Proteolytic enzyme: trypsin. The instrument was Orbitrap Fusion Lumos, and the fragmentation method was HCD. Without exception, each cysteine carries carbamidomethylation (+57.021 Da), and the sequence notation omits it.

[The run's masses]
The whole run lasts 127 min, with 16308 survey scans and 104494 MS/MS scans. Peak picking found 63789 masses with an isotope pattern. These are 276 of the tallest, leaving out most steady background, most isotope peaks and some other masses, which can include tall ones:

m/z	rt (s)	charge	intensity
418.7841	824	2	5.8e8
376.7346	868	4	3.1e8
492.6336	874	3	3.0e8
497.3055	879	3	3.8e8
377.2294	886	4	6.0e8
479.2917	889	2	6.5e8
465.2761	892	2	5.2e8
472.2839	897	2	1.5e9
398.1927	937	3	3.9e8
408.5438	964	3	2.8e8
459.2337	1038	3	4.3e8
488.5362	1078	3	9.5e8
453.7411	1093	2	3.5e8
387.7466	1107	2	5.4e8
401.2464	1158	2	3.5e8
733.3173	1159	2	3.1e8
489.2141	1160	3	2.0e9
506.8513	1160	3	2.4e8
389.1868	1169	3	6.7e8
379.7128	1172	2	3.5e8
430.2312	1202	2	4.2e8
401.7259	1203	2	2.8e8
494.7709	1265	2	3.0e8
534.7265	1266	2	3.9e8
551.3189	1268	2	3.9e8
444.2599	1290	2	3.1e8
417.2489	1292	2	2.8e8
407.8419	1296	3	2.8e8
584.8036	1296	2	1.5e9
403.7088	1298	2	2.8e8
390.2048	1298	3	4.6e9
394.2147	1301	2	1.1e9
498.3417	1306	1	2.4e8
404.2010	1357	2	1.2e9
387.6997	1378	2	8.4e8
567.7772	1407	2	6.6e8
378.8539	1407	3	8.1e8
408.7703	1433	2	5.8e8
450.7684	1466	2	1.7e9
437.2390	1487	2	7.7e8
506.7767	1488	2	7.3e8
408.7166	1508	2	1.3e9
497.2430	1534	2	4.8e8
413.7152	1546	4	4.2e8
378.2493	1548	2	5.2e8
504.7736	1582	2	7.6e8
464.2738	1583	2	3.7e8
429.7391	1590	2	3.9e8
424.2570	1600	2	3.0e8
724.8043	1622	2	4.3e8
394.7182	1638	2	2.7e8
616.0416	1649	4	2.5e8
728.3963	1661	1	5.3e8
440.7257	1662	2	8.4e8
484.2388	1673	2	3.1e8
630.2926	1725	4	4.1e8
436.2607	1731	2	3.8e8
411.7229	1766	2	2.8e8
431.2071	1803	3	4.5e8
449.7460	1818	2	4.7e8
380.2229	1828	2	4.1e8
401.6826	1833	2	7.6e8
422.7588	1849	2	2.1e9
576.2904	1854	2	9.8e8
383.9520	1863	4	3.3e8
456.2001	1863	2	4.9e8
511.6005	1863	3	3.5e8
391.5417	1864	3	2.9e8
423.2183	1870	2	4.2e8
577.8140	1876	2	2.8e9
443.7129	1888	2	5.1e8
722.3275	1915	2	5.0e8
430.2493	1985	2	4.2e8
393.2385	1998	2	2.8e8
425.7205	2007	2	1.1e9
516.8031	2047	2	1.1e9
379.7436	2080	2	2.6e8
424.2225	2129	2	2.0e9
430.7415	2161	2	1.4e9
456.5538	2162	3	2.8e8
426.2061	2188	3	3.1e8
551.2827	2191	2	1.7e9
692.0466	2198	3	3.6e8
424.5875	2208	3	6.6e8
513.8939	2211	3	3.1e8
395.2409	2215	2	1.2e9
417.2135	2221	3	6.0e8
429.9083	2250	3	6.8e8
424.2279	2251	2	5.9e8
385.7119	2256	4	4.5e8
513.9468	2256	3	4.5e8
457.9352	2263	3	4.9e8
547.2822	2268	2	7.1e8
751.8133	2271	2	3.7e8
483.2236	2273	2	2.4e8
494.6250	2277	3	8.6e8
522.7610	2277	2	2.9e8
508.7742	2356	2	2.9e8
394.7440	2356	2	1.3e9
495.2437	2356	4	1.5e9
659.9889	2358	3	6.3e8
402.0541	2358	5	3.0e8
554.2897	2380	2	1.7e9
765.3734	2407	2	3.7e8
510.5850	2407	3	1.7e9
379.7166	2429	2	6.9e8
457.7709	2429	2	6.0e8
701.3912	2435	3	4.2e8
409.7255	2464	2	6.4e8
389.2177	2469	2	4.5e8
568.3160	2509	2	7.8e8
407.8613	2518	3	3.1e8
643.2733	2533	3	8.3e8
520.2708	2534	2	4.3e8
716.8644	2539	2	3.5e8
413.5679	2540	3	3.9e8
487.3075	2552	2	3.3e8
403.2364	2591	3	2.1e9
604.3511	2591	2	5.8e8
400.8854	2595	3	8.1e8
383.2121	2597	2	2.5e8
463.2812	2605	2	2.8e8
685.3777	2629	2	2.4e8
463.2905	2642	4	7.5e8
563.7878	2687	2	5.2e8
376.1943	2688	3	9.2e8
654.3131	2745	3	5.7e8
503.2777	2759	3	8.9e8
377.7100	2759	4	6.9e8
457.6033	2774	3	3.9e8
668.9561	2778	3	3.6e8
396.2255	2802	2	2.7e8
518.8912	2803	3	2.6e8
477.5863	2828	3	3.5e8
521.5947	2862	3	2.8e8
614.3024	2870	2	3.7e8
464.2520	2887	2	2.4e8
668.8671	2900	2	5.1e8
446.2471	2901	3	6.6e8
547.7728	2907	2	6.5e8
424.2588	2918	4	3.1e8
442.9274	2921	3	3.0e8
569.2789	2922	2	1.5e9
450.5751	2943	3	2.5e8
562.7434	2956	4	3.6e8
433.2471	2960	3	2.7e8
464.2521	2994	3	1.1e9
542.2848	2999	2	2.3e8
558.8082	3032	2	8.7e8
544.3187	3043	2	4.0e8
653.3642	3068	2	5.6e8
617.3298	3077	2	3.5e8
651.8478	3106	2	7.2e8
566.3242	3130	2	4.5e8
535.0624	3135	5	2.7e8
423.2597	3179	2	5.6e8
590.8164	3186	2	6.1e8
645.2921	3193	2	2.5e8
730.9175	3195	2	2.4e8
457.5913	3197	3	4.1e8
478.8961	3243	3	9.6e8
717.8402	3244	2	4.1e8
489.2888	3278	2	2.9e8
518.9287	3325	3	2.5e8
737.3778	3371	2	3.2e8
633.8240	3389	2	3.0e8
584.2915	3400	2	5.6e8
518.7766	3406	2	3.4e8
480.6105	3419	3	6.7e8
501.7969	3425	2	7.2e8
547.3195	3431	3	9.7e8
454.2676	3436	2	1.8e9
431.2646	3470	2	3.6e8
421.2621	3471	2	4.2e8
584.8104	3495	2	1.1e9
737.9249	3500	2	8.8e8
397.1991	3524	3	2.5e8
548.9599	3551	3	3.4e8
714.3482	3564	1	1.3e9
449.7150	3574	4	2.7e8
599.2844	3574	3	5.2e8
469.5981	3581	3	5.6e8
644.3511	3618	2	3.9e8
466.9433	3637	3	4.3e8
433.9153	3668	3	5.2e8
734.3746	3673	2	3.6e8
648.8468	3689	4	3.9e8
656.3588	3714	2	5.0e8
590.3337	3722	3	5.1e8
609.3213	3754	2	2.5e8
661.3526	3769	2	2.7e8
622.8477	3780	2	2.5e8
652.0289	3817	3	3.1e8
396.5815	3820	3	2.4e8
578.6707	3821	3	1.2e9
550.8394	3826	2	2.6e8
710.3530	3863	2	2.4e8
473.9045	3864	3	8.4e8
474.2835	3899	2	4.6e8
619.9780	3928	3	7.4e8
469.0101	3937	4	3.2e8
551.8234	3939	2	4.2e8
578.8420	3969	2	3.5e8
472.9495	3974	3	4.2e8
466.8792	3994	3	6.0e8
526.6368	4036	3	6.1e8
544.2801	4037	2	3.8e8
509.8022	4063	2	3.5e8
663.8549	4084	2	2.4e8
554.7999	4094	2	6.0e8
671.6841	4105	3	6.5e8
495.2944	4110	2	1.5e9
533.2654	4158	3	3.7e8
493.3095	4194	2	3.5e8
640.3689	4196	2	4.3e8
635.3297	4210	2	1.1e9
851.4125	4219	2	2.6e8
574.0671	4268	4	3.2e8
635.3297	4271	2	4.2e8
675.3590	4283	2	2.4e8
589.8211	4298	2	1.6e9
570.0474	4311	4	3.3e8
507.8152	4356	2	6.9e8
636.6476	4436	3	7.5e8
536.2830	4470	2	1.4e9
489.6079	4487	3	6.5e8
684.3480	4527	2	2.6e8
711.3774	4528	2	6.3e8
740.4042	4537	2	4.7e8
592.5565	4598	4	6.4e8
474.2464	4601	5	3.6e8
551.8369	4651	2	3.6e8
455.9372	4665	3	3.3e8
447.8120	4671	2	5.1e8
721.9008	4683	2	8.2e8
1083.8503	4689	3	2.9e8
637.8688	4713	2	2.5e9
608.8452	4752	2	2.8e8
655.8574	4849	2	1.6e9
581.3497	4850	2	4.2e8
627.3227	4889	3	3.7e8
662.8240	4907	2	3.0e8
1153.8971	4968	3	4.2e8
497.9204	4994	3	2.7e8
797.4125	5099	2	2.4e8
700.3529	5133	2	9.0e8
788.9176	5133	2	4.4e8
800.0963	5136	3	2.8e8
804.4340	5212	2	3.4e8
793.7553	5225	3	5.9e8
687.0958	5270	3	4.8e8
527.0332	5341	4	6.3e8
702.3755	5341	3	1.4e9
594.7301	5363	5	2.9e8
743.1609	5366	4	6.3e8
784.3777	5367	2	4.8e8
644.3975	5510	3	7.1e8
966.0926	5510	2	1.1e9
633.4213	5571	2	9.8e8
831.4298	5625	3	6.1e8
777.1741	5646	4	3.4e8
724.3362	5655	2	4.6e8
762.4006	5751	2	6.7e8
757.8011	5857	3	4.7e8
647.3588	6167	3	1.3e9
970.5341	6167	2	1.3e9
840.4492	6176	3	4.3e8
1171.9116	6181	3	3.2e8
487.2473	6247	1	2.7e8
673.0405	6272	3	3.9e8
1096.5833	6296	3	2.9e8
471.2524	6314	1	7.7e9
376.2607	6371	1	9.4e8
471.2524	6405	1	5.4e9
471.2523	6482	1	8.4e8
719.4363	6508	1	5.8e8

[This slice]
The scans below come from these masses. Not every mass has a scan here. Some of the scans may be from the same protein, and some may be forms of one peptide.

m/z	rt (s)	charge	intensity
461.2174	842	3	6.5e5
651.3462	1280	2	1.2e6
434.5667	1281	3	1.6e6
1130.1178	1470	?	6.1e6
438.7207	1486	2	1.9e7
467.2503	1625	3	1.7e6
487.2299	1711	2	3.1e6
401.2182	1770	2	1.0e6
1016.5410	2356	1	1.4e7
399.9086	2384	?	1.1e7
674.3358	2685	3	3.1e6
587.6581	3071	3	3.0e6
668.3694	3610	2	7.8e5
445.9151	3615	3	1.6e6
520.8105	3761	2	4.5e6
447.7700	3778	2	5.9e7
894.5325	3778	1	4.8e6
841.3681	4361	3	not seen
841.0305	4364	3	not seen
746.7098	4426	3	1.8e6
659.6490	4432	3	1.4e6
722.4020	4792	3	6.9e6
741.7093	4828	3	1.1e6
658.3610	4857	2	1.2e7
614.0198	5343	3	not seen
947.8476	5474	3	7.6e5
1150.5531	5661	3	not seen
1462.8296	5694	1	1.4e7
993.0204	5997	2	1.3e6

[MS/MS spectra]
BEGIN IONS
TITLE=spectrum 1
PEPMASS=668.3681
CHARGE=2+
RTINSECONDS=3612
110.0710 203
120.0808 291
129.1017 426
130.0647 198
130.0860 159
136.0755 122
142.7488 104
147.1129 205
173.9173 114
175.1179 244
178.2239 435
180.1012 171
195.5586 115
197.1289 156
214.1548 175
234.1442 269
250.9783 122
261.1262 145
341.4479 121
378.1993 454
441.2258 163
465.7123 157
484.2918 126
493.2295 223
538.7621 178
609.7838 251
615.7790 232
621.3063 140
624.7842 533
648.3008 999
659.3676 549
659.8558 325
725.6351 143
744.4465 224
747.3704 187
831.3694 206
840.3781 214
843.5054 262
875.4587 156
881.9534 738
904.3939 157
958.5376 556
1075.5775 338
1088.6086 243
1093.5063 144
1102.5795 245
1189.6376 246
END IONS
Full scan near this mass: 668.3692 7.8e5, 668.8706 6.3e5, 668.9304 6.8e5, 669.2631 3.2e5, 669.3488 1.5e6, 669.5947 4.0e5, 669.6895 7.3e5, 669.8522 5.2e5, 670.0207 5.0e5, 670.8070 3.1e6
Proposed peptide: RDIVFLVDGSSK 99%
Peak identities: 120.0808 = immonium F; 129.1017 = y1-H2O; 130.0860 = y1-NH3; 147.1129 = y1; 234.1442 = y2; 378.1993 = y4; 484.2918 = b4; 493.2295 = y5; 659.3676 = prec-H2O^2; 659.8558 = prec-NH3^2; 744.4465 = b6; 843.5054 = b7; 958.5376 = b8; 1102.5795 = b10; 1189.6376 = b11

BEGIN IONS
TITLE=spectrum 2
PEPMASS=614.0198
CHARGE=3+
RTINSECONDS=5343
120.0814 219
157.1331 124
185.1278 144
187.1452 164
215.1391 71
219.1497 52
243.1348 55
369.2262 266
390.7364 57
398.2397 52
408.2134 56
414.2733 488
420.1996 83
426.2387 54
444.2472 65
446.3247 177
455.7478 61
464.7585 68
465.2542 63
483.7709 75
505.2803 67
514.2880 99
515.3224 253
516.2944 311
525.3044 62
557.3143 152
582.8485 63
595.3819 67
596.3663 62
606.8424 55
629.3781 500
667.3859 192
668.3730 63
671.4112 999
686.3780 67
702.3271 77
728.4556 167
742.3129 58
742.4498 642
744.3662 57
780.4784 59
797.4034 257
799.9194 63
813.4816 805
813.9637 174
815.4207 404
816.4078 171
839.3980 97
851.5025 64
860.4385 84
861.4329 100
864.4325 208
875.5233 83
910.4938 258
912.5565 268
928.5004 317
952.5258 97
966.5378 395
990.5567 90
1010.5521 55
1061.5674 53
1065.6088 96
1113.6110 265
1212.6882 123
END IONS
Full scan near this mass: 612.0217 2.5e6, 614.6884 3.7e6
Proposed peptide: LATSALEEIVAAGVTPAVK 99%
Peak identities: 157.1331 = a2; 185.1278 = b2; 215.1391 = internal LE-CO; 243.1348 = internal LE; 398.2397 = y9-H2O^2; 414.2733 = y4; 426.2387 = b5-H2O; 444.2472 = b5; 515.3224 = y5; 668.3730 = b7-H2O; 671.4112 = y7; 686.3780 = b7; 742.4498 = y8; 797.4034 = b8-H2O; 813.4816 = y9; 815.4207 = b8; 910.4938 = b9-H2O; 912.5565 = y10; 928.5004 = b9
Another precursor seems to contribute: SVRPGVAIADFVIFPPR/3 at m/z 614.36, with 369.2262 = y3; 516.2944 = y4; 629.3781 = y5; 780.4784 = b8; 875.5233 = y7; 966.5378 = b10; 1113.6110 = b11; 1212.6882 = b12

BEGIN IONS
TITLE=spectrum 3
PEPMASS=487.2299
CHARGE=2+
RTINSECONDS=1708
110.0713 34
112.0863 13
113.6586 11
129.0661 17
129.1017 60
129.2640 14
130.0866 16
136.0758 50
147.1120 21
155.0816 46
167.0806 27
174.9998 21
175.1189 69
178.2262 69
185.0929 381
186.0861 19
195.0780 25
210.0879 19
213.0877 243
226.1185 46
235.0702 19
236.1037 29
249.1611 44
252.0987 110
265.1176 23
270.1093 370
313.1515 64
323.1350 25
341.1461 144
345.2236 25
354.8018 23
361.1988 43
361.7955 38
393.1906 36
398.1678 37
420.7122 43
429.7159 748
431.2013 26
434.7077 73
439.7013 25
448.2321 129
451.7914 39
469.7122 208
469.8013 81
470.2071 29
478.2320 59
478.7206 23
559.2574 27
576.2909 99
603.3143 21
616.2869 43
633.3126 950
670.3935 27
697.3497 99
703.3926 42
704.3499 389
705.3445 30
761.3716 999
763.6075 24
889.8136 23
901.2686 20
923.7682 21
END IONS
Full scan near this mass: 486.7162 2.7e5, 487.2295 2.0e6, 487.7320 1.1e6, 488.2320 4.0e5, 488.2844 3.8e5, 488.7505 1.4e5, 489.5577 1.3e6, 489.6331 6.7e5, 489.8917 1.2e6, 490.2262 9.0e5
Proposed peptide: DPGAGQSWR 99%
Peak identities: 112.0863 = immonium R-NH3; 129.0661 = internal GA; 155.0816 = internal PG; 175.1189 = y1; 185.0929 = a2; 186.0861 = internal GQ; 195.0780 = b2-H2O; 213.0877 = b2; 226.1185 = internal PGA; 252.0987 = b3-H2O; 270.1093 = b3; 313.1515 = a4; 323.1350 = b4-H2O; 341.1461 = b4; 361.1988 = y2; 398.1678 = b5; 420.7122 = y8-H2O^2; 429.7159 = y8^2; 431.2013 = y3-NH3; 448.2321 = y3; 478.7206 = prec-NH3^2; 576.2909 = y4; 616.2869 = y5-NH3; 633.3126 = y5; 704.3499 = y6; 761.3716 = y7

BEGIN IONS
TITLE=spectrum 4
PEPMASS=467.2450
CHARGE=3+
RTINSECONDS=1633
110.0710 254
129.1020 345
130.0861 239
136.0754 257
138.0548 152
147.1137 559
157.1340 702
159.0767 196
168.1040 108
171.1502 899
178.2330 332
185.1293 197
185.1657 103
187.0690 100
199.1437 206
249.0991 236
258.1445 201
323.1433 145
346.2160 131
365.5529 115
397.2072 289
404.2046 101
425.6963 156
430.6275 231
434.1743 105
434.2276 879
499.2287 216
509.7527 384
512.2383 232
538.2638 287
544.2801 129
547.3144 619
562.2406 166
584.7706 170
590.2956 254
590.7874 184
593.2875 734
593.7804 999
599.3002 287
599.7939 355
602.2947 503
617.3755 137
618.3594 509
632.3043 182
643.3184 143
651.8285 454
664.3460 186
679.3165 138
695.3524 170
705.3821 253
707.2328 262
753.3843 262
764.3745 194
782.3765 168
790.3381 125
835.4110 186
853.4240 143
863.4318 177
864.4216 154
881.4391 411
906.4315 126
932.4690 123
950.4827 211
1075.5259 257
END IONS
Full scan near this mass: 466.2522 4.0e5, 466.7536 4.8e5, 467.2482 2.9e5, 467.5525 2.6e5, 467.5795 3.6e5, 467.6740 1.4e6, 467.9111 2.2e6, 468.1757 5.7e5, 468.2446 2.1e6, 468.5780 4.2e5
Proposed peptide: ALQHSGTSALSAEK 99%
Peak identities: 110.0710 = immonium H; 129.1020 = y1-H2O; 130.0861 = y1-NH3; 147.1137 = y1; 157.1340 = a2; 185.1293 = b2; 258.1445 = y2-H2O; 434.2276 = y4; 544.2801 = y11^2; 547.3144 = y5; 599.3002 = y12-H2O^2; 599.7939 = y12-NH3^2; 618.3594 = y6; 695.3524 = b7; 705.3821 = y7; 764.3745 = b8-H2O; 782.3765 = b8; 835.4110 = b9-H2O; 853.4240 = b9; 932.4690 = y10-H2O; 950.4827 = y10
Another precursor seems to contribute: VVQGHQQLDSYK/3 at m/z 467.91, with 199.1437 = b2; 512.2383 = y4; 753.3843 = y6; 881.4391 = y7; 1075.5259 = y9

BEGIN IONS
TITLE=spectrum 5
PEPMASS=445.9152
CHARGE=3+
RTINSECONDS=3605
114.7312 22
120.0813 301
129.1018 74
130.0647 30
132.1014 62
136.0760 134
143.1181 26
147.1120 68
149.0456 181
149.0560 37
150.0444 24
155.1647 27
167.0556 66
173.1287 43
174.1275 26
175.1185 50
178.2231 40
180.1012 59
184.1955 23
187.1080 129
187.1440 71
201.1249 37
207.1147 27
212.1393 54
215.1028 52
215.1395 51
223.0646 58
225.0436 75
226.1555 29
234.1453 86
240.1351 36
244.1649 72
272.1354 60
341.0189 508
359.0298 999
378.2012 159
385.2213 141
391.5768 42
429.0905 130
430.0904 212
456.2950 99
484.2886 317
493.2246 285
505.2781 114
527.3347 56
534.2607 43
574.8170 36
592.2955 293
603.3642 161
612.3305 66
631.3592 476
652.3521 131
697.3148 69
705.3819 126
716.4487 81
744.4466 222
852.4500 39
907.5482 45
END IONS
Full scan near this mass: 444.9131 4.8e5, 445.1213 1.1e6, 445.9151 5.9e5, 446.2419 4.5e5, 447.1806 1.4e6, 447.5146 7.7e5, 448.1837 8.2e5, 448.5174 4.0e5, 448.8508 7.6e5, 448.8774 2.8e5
The same neutral mass as scan 1, at another charge and at about the same time. Shared peaks include scan 1's b4, b6, y1, y2, y4 and y5.
Proposed peptide: RDIVFLVDGSSK 99%
Peak identities: 120.0813 = immonium F; 129.1018 = y1-H2O; 147.1120 = y1; 234.1453 = y2; 272.1354 = b2; 378.2012 = y4; 385.2213 = b3; 456.2950 = a4; 484.2886 = b4; 493.2246 = y5; 592.2955 = y6; 603.3642 = a5; 631.3592 = b5; 705.3819 = y7; 716.4487 = a6; 744.4466 = b6; 852.4500 = y8

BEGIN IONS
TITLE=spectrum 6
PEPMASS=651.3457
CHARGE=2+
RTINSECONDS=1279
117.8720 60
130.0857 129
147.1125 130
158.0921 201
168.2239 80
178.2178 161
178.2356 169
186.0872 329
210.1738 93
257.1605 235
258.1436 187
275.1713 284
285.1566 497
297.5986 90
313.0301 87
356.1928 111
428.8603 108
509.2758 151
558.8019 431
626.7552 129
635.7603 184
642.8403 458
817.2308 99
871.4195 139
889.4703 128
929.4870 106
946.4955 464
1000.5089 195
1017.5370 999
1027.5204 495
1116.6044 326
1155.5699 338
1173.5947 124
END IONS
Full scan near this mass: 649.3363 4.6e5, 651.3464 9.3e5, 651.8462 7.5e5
Proposed peptide: NAVAGVRETEQK 99%
Peak identities: 130.0857 = y1-NH3; 147.1125 = y1; 158.0921 = a2; 186.0872 = b2; 257.1605 = a3; 258.1436 = y2-NH3; 275.1713 = y2; 285.1566 = b3; 356.1928 = b4; 509.2758 = y9^2; 558.8019 = y10^2; 642.8403 = prec-NH3^2; 889.4703 = y7; 929.4870 = y8-NH3; 946.4955 = y8; 1000.5089 = y9-NH3; 1017.5370 = y9; 1027.5204 = b10; 1116.6044 = y10; 1155.5699 = b11

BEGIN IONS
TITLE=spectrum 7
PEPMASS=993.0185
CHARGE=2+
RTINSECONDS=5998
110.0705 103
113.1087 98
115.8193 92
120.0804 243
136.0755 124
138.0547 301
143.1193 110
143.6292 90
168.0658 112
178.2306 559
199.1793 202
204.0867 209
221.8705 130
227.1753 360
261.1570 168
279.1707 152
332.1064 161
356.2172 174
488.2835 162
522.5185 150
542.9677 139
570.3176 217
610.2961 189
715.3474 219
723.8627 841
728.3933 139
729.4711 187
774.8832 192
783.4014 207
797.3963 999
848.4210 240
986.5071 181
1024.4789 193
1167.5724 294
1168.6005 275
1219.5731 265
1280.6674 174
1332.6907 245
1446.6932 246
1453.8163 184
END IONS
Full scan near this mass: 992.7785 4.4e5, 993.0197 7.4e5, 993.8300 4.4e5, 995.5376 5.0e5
Proposed peptide: ILEDVKQDDYLNFILF 99%
Peak identities: 120.0804 = immonium F; 136.0755 = immonium Y; 199.1793 = a2; 227.1753 = b2; 279.1707 = y2; 356.2172 = b3; 488.2835 = internal LNFI; 570.3176 = b5; 610.2961 = b10^2; 715.3474 = b12-NH3^2; 723.8627 = b12^2; 797.3963 = b13^2; 1219.5731 = b10; 1332.6907 = b11; 1446.6932 = b12

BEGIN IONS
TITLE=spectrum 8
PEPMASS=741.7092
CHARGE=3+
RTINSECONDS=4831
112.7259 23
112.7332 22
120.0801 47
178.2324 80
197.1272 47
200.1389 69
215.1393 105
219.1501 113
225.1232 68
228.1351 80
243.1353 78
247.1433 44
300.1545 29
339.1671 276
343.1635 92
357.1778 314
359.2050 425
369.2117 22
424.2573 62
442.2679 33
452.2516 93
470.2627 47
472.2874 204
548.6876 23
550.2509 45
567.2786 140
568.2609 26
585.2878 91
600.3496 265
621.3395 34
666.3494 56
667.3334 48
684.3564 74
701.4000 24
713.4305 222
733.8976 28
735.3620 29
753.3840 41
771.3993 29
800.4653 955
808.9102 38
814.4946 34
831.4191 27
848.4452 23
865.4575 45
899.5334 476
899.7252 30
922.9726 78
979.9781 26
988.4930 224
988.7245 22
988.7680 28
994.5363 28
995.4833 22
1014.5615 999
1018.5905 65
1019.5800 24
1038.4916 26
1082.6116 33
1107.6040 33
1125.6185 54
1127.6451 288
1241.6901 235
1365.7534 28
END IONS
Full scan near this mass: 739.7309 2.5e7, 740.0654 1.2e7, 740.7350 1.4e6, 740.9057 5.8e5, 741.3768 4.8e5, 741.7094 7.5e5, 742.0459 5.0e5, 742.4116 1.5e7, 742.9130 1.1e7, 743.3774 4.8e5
Proposed peptide: FVMDIQDRGMTNINDALLR as its M+1 isotope 85%
Peak identities: 120.0801 = immonium F; 219.1501 = a2; 247.1433 = b2; 701.4000 = y6; 735.3620 = prec-H2O^3; 808.9102 = y14^2; 865.4575 = y15^2; 922.9726 = y16^2; 979.9781 = y17-NH3^2; 988.4930 = y17^2

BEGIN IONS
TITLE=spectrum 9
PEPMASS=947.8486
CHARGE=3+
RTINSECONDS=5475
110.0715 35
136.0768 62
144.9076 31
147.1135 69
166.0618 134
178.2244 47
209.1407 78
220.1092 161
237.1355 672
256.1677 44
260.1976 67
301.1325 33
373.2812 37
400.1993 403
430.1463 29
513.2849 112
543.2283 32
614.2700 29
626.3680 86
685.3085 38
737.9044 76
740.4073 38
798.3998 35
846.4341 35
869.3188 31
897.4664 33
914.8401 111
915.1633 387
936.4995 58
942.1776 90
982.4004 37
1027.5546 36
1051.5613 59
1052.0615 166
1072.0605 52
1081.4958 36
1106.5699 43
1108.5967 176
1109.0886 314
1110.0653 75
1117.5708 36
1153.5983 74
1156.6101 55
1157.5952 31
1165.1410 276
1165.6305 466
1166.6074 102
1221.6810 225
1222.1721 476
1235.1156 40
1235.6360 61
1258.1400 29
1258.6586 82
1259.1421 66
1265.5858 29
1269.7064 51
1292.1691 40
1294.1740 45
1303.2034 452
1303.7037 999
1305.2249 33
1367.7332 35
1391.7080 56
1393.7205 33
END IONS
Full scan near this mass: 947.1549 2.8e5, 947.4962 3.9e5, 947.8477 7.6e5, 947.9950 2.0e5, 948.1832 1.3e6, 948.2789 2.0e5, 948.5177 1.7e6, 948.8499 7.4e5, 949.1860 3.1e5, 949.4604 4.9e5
Proposed peptide: VHYILNGQILTDERELTFYYLIK 99%
Peak identities: 110.0715 = immonium H; 136.0768 = immonium Y; 147.1135 = y1; 209.1407 = a2; 237.1355 = b2; 260.1976 = y2; 301.1325 = internal HY; 373.2812 = y3; 400.1993 = b3; 513.2849 = b4; 626.3680 = b5; 737.9044 = y11^2; 740.4073 = b6; 942.1776 = prec-NH3^3; 1051.5613 = y17^2; 1072.0605 = b18^2; 1108.5967 = y18^2; 1109.0886 = y18^2 13C; 1153.5983 = b19^2; 1156.6101 = y19-NH3^2; 1165.1410 = y19^2; 1221.6810 = y20^2; 1222.1721 = y20^2 13C; 1235.1156 = b20^2; 1303.2034 = y21^2; 1303.7037 = y21^2 13C; 1367.7332 = b12

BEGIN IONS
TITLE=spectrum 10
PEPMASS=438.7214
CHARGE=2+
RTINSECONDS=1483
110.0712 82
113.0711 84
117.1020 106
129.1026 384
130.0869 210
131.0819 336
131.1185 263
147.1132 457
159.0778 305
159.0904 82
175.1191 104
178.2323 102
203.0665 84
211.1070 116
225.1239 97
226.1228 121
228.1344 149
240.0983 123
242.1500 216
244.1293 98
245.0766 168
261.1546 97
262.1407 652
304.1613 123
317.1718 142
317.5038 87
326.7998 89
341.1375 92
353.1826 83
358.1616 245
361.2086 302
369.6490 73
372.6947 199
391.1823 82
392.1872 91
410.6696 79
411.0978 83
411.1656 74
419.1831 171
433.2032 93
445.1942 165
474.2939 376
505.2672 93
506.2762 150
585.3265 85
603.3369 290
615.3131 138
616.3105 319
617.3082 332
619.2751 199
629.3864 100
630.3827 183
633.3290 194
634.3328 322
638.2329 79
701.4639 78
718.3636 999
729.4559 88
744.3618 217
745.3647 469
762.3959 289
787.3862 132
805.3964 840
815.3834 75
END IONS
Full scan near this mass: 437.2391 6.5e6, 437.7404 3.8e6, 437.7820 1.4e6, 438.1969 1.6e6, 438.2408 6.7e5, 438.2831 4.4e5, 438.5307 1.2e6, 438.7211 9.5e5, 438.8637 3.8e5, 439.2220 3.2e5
Proposed peptide: ASDELVDK 99%
Peak identities: 129.1026 = y1-H2O; 130.0869 = y1-NH3; 131.0819 = a2; 147.1132 = y1; 159.0778 = b2; 244.1293 = y2-H2O; 262.1407 = y2; 358.1616 = internal DEL; 361.2086 = y3; 445.1942 = internal SDEL; 474.2939 = y4; 585.3265 = y5-H2O; 603.3369 = y5; 718.3636 = y6; 787.3862 = y7-H2O; 805.3964 = y7

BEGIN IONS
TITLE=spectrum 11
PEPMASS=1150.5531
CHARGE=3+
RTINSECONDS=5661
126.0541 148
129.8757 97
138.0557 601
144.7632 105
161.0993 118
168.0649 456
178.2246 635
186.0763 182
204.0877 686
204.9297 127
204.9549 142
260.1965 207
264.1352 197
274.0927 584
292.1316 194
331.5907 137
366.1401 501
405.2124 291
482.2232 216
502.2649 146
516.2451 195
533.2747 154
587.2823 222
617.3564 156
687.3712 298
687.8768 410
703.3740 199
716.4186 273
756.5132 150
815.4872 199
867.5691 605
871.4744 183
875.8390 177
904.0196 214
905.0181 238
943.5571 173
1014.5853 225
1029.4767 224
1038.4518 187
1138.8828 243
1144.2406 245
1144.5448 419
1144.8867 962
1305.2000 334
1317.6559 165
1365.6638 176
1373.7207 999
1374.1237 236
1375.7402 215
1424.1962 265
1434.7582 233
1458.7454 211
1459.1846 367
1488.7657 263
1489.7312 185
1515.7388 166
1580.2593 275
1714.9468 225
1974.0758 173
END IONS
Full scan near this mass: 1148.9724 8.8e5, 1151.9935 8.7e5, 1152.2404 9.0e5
Proposed peptide: QYLQAVGMFRDFSDSSQ[+0.9840]DPDFAQVVELDLK 50%; alternatively QYLQAVGMFRDFSDSSQDPDFAQVVELDLK as its M+1 isotope 35%
Peak identities for the first candidate: 260.1965 = y2; 264.1352 = a2; 292.1316 = b2; 405.2124 = b3; 516.2451 = b4-NH3; 533.2747 = b4; 587.2823 = b5-NH3; 617.3564 = y5; 687.3712 = y12^2; 687.8768 = y12^2 13C; 703.3740 = b6; 716.4186 = y6; 815.4872 = y7; 943.5571 = y8; 1014.5853 = y9; 1144.5448 = prec-H2O^3; 1144.8867 = prec-NH3^3; 1373.7207 = y12; 1374.1237 = y24^2; 1459.1846 = y26^2; 1488.7657 = y13

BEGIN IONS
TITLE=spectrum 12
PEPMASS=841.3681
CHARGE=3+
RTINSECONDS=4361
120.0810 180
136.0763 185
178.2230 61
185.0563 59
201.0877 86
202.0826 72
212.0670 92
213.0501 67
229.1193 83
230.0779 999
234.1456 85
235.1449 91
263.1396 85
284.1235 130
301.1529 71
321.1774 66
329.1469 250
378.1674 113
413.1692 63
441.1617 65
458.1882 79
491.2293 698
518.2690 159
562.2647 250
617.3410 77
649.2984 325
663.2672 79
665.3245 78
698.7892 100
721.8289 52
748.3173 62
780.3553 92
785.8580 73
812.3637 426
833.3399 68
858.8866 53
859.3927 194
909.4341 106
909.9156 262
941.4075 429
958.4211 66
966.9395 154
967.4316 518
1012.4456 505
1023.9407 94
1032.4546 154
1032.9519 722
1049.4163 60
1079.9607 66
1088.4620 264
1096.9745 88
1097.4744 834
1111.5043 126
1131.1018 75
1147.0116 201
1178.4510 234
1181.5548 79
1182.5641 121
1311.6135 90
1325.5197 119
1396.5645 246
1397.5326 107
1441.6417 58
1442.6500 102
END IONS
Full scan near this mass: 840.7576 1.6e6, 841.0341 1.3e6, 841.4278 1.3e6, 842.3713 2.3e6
Proposed peptide: DNVEMDTFQMECLKDGTWSSK as its M+1 isotope 80%; alternatively DNVEMDTFQ[+0.9840]MECLKDGTWSSK 15%
Peak identities for the first candidate: 120.0810 = immonium F; 202.0826 = a2; 212.0670 = b2-H2O; 213.0501 = b2-NH3; 230.0779 = b2; 234.1456 = y2; 301.1529 = a3; 321.1774 = y3; 329.1469 = b3; 441.1617 = b4-NH3; 458.1882 = b4; 665.3245 = y6; 780.3553 = y7; 858.8866 = y14^2; 859.3927 = y14^2 13C; 958.4211 = y16-NH3^2; 966.9395 = y16^2; 1023.9407 = y17-NH3^2; 1032.4546 = y17^2; 1032.9519 = y17^2 13C; 1088.4620 = y18-NH3^2; 1096.9745 = y18^2; 1097.4744 = y18^2 13C; 1181.5548 = y10; 1182.5641 = y10 13C; 1441.6417 = y12; 1442.6500 = y12 13C

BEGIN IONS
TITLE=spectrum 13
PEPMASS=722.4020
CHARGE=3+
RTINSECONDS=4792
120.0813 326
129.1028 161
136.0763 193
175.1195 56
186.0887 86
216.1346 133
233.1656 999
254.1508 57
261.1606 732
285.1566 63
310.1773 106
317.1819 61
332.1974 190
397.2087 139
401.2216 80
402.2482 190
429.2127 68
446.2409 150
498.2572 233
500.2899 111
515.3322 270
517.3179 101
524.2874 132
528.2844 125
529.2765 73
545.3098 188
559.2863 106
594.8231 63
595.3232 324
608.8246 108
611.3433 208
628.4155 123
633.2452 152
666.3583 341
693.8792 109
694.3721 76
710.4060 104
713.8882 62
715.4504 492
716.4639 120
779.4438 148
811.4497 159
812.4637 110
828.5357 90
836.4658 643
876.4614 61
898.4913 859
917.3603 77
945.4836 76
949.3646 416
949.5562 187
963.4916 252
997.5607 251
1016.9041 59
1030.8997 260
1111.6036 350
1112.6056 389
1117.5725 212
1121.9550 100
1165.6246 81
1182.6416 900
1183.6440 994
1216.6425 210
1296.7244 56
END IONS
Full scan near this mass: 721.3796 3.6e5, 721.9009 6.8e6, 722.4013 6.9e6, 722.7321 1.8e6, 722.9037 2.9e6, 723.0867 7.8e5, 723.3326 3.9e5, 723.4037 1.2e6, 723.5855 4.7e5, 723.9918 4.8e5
Proposed peptide: VLYRQDTSPGVLGLAASYVR 90%
Peak identities: 136.0763 = immonium Y; 175.1195 = y1; 254.1508 = internal PGV; 524.2874 = y4; 559.2863 = b10^2; 595.3232 = y5; 608.8246 = b11^2; 666.3583 = y6; 693.8792 = b13^2; 779.4438 = y7; 812.4637 = b16-H2O^2; 836.4658 = y8; 876.4614 = b7; 945.4836 = b8-H2O; 949.5562 = y9; 963.4916 = b8; 1117.5725 = b10; 1216.6425 = b11
Another precursor seems to contribute: CCTKPESERM[+15.9949]PCTEDYLSLILNR/4 at m/z 722.83, with 402.2482 = y3; 515.3322 = y4; 628.4155 = y5; 715.4504 = y6; 828.5357 = y7

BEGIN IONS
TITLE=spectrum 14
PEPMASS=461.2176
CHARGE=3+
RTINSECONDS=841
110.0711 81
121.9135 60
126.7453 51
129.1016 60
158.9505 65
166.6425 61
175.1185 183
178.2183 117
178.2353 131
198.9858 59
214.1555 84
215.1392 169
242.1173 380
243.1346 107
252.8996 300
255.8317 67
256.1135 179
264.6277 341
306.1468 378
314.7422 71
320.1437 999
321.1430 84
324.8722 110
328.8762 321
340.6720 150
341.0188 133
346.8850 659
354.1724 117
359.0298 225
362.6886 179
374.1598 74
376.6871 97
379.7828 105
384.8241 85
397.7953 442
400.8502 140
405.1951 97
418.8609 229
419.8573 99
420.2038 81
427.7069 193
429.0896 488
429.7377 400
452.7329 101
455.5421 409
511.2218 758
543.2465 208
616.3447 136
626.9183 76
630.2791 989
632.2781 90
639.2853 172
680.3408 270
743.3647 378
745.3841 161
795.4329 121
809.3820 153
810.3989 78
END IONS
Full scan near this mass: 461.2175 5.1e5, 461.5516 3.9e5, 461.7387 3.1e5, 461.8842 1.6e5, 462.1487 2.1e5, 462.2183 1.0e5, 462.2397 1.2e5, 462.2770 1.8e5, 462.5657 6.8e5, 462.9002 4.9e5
Proposed peptide: RCGHQISACHR 99%
Peak identities: 110.0711 = immonium H; 175.1185 = y1; 256.1135 = b4^2; 320.1437 = b5^2; 374.1598 = b3; 376.6871 = b6^2; 420.2038 = b7^2; 427.7069 = y7-NH3^2; 455.5421 = prec-NH3^3; 511.2218 = b4; 543.2465 = y4; 630.2791 = y5; 639.2853 = b5; 743.3647 = y6

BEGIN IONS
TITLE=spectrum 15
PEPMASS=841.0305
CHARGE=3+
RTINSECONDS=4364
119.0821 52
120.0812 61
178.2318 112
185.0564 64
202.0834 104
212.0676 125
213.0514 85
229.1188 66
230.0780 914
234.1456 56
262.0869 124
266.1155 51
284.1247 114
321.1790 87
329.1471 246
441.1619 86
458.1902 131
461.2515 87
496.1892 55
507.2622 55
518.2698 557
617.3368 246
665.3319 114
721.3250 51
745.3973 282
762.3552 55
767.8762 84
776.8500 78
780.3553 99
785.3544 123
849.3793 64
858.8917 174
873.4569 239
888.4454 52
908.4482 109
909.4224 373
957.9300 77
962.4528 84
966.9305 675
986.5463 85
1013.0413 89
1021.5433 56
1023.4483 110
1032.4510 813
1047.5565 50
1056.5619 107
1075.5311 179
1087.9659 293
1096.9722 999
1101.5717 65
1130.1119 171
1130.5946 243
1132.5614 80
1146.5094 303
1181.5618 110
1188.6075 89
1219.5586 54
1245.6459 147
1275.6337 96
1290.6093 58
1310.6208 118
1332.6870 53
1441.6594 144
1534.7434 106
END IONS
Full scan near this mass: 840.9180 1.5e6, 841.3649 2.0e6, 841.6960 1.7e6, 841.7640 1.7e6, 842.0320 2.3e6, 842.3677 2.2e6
Proposed peptide: DNVEMDTFQMECLKDGTWSSK 99%
Peak identities: 120.0812 = immonium F; 202.0834 = a2; 212.0676 = b2-H2O; 213.0514 = b2-NH3; 229.1188 = internal VE; 230.0780 = b2; 234.1456 = y2; 321.1790 = y3; 329.1471 = b3; 441.1619 = b4-NH3; 458.1902 = b4; 507.2622 = y4; 665.3319 = y6; 721.3250 = y12^2; 762.3552 = y7-H2O; 776.8500 = y13-NH3^2; 780.3553 = y7; 785.3544 = y13^2; 858.8917 = y14^2; 908.4482 = y8; 909.4224 = y15^2; 957.9300 = y16-H2O^2; 966.9305 = y16^2; 1021.5433 = y9; 1023.4483 = y17-H2O^2; 1032.4510 = y17^2; 1087.9659 = y18-H2O^2; 1096.9722 = y18^2; 1146.5094 = y19^2; 1181.5618 = y10; 1310.6208 = y11; 1441.6594 = y12

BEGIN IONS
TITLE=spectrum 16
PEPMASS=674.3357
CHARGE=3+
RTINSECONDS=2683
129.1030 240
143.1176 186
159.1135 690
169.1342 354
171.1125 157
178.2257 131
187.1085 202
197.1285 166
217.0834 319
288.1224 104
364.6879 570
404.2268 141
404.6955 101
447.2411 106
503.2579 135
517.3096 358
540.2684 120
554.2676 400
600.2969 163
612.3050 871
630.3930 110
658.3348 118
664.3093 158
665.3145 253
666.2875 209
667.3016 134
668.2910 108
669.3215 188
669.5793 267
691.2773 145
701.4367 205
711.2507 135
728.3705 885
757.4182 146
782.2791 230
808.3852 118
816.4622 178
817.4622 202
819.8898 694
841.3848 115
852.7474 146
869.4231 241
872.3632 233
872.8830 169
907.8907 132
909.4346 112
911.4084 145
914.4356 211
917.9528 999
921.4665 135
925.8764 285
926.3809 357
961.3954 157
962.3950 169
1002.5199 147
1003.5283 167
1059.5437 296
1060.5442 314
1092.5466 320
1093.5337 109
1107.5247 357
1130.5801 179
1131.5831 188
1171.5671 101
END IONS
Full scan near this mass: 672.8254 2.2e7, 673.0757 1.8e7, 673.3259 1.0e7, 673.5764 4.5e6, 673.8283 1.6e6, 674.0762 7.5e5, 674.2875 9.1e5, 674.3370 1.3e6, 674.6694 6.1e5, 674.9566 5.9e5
Proposed peptide: SVPVGICHGSLGEPQGNQGK 90%
Peak identities: 129.1030 = y1-H2O; 159.1135 = a2; 187.1085 = b2; 364.6879 = y7^2; 503.2579 = y5; 612.3050 = y18^3; 728.3705 = y7; 819.8898 = y16^2; 869.4231 = y17^2; 909.4346 = b18^2; 914.4356 = y9; 917.9528 = y18^2; 1171.5671 = y12

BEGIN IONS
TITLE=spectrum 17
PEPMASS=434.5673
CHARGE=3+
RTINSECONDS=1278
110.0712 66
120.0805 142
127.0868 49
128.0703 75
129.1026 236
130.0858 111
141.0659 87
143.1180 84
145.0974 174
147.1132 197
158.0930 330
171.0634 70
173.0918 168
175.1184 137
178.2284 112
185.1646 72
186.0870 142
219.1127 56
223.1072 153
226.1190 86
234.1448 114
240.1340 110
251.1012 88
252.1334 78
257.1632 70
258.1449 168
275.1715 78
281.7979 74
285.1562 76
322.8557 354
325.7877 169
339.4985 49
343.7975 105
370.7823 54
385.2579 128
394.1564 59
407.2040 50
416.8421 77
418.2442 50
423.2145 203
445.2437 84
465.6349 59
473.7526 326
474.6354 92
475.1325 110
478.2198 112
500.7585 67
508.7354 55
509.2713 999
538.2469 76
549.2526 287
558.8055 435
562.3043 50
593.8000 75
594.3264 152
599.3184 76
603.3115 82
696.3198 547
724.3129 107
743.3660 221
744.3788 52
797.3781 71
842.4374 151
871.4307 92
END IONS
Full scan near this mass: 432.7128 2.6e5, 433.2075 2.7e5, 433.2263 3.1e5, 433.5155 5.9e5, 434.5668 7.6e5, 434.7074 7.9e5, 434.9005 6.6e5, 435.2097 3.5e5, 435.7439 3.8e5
The same neutral mass as scan 6, in a different charge state and at about the same time. Shared peaks include scan 6's b2, b3, y1, y2, y9^2 and y10^2.
Proposed peptide: NAVAGVRETEQK 99%
Peak identities: 129.1026 = y1-H2O; 130.0858 = y1-NH3; 147.1132 = y1; 158.0930 = a2; 186.0870 = b2; 257.1632 = a3; 258.1449 = y2-NH3; 275.1715 = y2; 285.1562 = b3; 445.2437 = y7^2; 473.7526 = y8^2; 500.7585 = y9-NH3^2; 509.2713 = y9^2; 558.8055 = y10^2; 594.3264 = y11^2

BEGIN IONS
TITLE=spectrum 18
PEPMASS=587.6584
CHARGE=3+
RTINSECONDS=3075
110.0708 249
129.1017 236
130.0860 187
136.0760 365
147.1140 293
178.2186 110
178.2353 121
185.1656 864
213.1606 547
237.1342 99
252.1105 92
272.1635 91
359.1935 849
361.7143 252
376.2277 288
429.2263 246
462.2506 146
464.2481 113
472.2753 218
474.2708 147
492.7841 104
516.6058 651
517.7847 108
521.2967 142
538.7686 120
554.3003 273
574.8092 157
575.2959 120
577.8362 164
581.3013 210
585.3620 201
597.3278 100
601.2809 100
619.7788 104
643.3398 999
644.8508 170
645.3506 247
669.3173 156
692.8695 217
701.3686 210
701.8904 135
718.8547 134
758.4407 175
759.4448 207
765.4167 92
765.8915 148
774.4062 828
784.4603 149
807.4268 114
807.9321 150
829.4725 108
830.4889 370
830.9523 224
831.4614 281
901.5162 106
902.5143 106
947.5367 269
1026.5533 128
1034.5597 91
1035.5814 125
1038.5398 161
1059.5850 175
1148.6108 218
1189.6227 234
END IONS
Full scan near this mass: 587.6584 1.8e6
Proposed peptide: VLYVHNSPGAHLLPDK as its M+1 isotope 99%
Peak identities: 110.0708 = immonium H; 129.1017 = y1-H2O; 130.0860 = y1-NH3; 136.0760 = immonium Y; 147.1140 = y1; 185.1656 = a2; 213.1606 = b2; 237.1342 = internal VH; 252.1105 = internal HN; 359.1935 = y3; 361.7143 = y6^2; 376.2277 = b3; 462.2506 = y13^3; 472.2753 = y4; 474.2708 = y9^2; 516.6058 = y14^3; 517.7847 = y10^2; 554.3003 = y15^3; 574.8092 = y11^2; 585.3620 = y5; 643.3398 = y12^2; 644.8508 = b12^2; 645.3506 = b12^2 13C; 692.8695 = y13^2; 765.8915 = y14-NH3^2; 774.4062 = y14^2; 807.4268 = b15^2; 807.9321 = b15^2 13C; 830.9523 = y15^2; 831.4614 = y15^2 13C; 947.5367 = y9; 1034.5597 = y10; 1038.5398 = b10; 1148.6108 = y11

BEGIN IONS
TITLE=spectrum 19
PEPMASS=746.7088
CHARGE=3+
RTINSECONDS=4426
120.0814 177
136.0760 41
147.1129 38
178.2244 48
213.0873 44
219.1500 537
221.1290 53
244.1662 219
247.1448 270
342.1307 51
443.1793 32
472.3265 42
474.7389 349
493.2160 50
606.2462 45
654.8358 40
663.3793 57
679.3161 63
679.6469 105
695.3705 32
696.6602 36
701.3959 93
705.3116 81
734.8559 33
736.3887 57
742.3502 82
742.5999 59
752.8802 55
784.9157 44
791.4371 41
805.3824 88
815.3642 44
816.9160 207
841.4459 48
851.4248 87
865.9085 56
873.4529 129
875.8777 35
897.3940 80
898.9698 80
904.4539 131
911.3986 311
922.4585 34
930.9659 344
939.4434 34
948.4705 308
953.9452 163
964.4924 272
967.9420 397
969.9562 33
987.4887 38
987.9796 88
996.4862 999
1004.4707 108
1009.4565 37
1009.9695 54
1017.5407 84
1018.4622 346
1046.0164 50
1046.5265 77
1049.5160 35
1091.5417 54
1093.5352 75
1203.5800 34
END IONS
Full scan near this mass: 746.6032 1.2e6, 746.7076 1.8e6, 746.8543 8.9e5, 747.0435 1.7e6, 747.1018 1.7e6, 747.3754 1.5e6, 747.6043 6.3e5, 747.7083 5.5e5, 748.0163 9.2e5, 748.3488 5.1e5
Proposed peptide: FVMDIQDRGM[+15.9949]TNINDALLR 99%
Peak identities: 120.0814 = immonium F; 219.1500 = a2; 247.1448 = b2; 472.3265 = y4; 493.2160 = b4; 695.3705 = y12^2; 701.3959 = y6; 752.8802 = y13^2; 784.9157 = y14-CH4SO^2; 816.9160 = y14^2; 873.4529 = y15^2; 898.9698 = y16-CH4SO^2; 922.4585 = y16-NH3^2; 930.9659 = y16^2; 964.4924 = y17-CH4SO^2; 987.4887 = b8-H2O; 987.9796 = y17-NH3^2; 996.4862 = y17^2; 1046.0164 = y18^2; 1046.5265 = y18^2 13C

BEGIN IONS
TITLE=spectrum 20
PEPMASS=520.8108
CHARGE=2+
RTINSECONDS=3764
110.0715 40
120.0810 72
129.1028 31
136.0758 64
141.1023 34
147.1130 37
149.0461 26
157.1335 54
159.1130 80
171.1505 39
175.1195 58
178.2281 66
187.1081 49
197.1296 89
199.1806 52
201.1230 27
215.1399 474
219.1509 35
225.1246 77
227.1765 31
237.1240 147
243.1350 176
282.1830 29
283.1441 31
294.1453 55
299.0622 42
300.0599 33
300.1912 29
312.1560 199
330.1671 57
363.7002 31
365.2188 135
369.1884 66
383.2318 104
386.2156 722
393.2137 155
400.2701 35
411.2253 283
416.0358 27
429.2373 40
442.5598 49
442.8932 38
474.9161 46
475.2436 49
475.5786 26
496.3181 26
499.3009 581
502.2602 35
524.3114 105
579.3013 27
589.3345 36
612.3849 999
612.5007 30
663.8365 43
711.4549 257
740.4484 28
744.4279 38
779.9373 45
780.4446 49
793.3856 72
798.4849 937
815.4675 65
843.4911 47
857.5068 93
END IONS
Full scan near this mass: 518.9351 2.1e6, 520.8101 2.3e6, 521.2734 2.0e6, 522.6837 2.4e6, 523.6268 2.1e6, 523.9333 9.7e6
Proposed peptide: ELSVLLPNR 99%
Peak identities: 159.1130 = internal SV-CO; 175.1195 = y1; 187.1081 = internal SV; 199.1806 = internal LL-CO; 201.1230 = internal LS; 215.1399 = a2; 225.1246 = b2-H2O; 227.1765 = internal LL; 243.1350 = b2; 282.1830 = internal LSV-H2O; 300.1912 = internal LSV; 312.1560 = b3-H2O; 330.1671 = b3; 369.1884 = y3-NH3; 386.2156 = y3; 411.2253 = b4-H2O; 429.2373 = b4; 499.3009 = y4; 524.3114 = b5-H2O; 612.3849 = y5; 711.4549 = y6; 798.4849 = y7

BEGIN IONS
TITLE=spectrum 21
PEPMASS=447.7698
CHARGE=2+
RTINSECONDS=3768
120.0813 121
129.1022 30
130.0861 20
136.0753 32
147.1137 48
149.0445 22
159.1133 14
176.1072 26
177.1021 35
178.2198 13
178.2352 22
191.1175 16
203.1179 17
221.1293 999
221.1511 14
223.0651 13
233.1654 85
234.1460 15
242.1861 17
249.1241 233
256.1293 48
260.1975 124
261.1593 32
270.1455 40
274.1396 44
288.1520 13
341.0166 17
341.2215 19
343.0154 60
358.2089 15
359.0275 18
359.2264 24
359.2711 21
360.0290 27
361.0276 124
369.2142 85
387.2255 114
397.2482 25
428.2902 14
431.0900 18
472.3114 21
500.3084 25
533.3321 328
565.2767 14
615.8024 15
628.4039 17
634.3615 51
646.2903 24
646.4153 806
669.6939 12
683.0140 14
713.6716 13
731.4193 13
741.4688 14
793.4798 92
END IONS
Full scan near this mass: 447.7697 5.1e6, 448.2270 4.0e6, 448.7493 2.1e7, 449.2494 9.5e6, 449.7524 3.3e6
Proposed peptide: TFISSVIK 99%
Peak identities: 120.0813 = immonium F; 129.1022 = y1-H2O; 130.0861 = y1-NH3; 147.1137 = y1; 221.1293 = a2; 233.1654 = internal FI-CO; 242.1861 = y2-H2O; 249.1241 = b2; 256.1293 = internal SSV-H2O; 260.1975 = y2; 261.1593 = internal FI; 274.1396 = internal SSV; 359.2711 = y3; 387.2255 = internal ISSV; 397.2482 = y7^2; 428.2902 = y4-H2O; 533.3321 = y5; 628.4039 = y6-H2O; 646.4153 = y6; 793.4798 = y7

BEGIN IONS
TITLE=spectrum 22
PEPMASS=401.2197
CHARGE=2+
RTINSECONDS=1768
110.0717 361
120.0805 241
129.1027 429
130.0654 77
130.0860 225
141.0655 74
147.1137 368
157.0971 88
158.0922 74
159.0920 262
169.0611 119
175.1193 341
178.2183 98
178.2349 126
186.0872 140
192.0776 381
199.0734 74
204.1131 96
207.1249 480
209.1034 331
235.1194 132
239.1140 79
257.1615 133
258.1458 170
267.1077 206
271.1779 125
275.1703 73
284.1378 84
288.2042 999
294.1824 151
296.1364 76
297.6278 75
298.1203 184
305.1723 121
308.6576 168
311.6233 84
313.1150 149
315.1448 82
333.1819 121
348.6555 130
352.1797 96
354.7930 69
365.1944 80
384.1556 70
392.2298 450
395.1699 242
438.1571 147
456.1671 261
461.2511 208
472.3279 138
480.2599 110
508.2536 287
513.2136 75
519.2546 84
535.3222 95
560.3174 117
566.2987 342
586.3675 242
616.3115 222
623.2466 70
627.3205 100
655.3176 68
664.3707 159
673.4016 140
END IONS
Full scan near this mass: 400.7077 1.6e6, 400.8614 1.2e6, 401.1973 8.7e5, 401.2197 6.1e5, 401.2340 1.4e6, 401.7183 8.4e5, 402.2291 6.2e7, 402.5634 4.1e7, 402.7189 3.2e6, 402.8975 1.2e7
Proposed peptide: HEGALFK 95%
Peak identities: 110.0717 = immonium H; 120.0805 = immonium F; 129.1027 = y1-H2O; 130.0860 = y1-NH3; 147.1137 = y1; 239.1140 = a2; 267.1077 = b2; 294.1824 = y2; 296.1364 = a3; 395.1699 = b4; 480.2599 = a5; 508.2536 = b5; 535.3222 = y5; 655.3176 = b6; 664.3707 = y6

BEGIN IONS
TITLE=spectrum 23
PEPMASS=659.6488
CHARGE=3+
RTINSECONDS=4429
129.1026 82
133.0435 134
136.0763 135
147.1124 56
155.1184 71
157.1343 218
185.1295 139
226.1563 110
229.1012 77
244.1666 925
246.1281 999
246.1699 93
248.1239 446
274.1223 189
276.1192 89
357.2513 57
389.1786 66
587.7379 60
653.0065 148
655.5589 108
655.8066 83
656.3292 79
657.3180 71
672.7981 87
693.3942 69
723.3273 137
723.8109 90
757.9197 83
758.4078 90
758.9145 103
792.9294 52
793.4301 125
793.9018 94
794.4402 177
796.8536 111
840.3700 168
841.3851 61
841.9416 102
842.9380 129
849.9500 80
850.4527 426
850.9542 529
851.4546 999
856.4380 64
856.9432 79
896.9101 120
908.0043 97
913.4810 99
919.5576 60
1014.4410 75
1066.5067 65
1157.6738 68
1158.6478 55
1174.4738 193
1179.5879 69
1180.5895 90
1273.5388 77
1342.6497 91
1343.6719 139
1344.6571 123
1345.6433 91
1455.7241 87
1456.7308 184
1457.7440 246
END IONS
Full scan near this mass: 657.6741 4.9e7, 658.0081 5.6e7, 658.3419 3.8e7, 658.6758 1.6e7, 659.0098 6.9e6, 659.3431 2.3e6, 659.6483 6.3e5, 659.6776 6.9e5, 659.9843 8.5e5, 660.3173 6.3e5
Proposed peptide: ALLSFTAVCQDDGTWHR 90%
Peak identities: 133.0435 = immonium C(cam); 157.1343 = a2; 185.1295 = b2; 587.7379 = y9^2; 656.3292 = y5; 672.7981 = y11^2; 796.8536 = y13^2; 840.3700 = y14^2; 896.9101 = y15^2; 1014.4410 = y8; 1174.4738 = y9; 1273.5388 = y10

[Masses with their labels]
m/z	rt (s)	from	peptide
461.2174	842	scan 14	RCGHQISACHR
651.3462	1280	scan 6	NAVAGVRETEQK
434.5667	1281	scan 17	NAVAGVRETEQK
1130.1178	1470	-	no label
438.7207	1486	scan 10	ASDELVDK
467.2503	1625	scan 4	ALQHSGTSALSAEK
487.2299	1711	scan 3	DPGAGQSWR
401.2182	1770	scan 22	HEGALFK
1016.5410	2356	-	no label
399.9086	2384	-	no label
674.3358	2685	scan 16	SVPVGICHGSLGEPQGNQGK
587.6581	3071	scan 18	VLYVHNSPGAHLLPDK as its M+1 isotope
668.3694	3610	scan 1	RDIVFLVDGSSK
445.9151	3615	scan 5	RDIVFLVDGSSK
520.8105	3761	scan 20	ELSVLLPNR
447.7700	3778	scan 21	TFISSVIK
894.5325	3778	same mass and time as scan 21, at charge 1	TFISSVIK
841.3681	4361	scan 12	DNVEMDTFQMECLKDGTWSSK as its M+1 isotope (uncertain)
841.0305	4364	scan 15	DNVEMDTFQMECLKDGTWSSK
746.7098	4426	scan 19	FVMDIQDRGM[+15.9949]TNINDALLR
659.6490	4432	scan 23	ALLSFTAVCQDDGTWHR
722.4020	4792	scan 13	VLYRQDTSPGVLGLAASYVR
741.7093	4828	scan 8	FVMDIQDRGMTNINDALLR as its M+1 isotope
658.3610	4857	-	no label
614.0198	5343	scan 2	LATSALEEIVAAGVTPAVK
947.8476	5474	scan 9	VHYILNGQILTDERELTFYYLIK
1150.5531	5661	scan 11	QYLQAVGMFRDFSDSSQ[+0.9840]DPDFAQVVELDLK (uncertain)
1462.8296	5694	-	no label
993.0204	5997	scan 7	ILEDVKQDDYLNFILF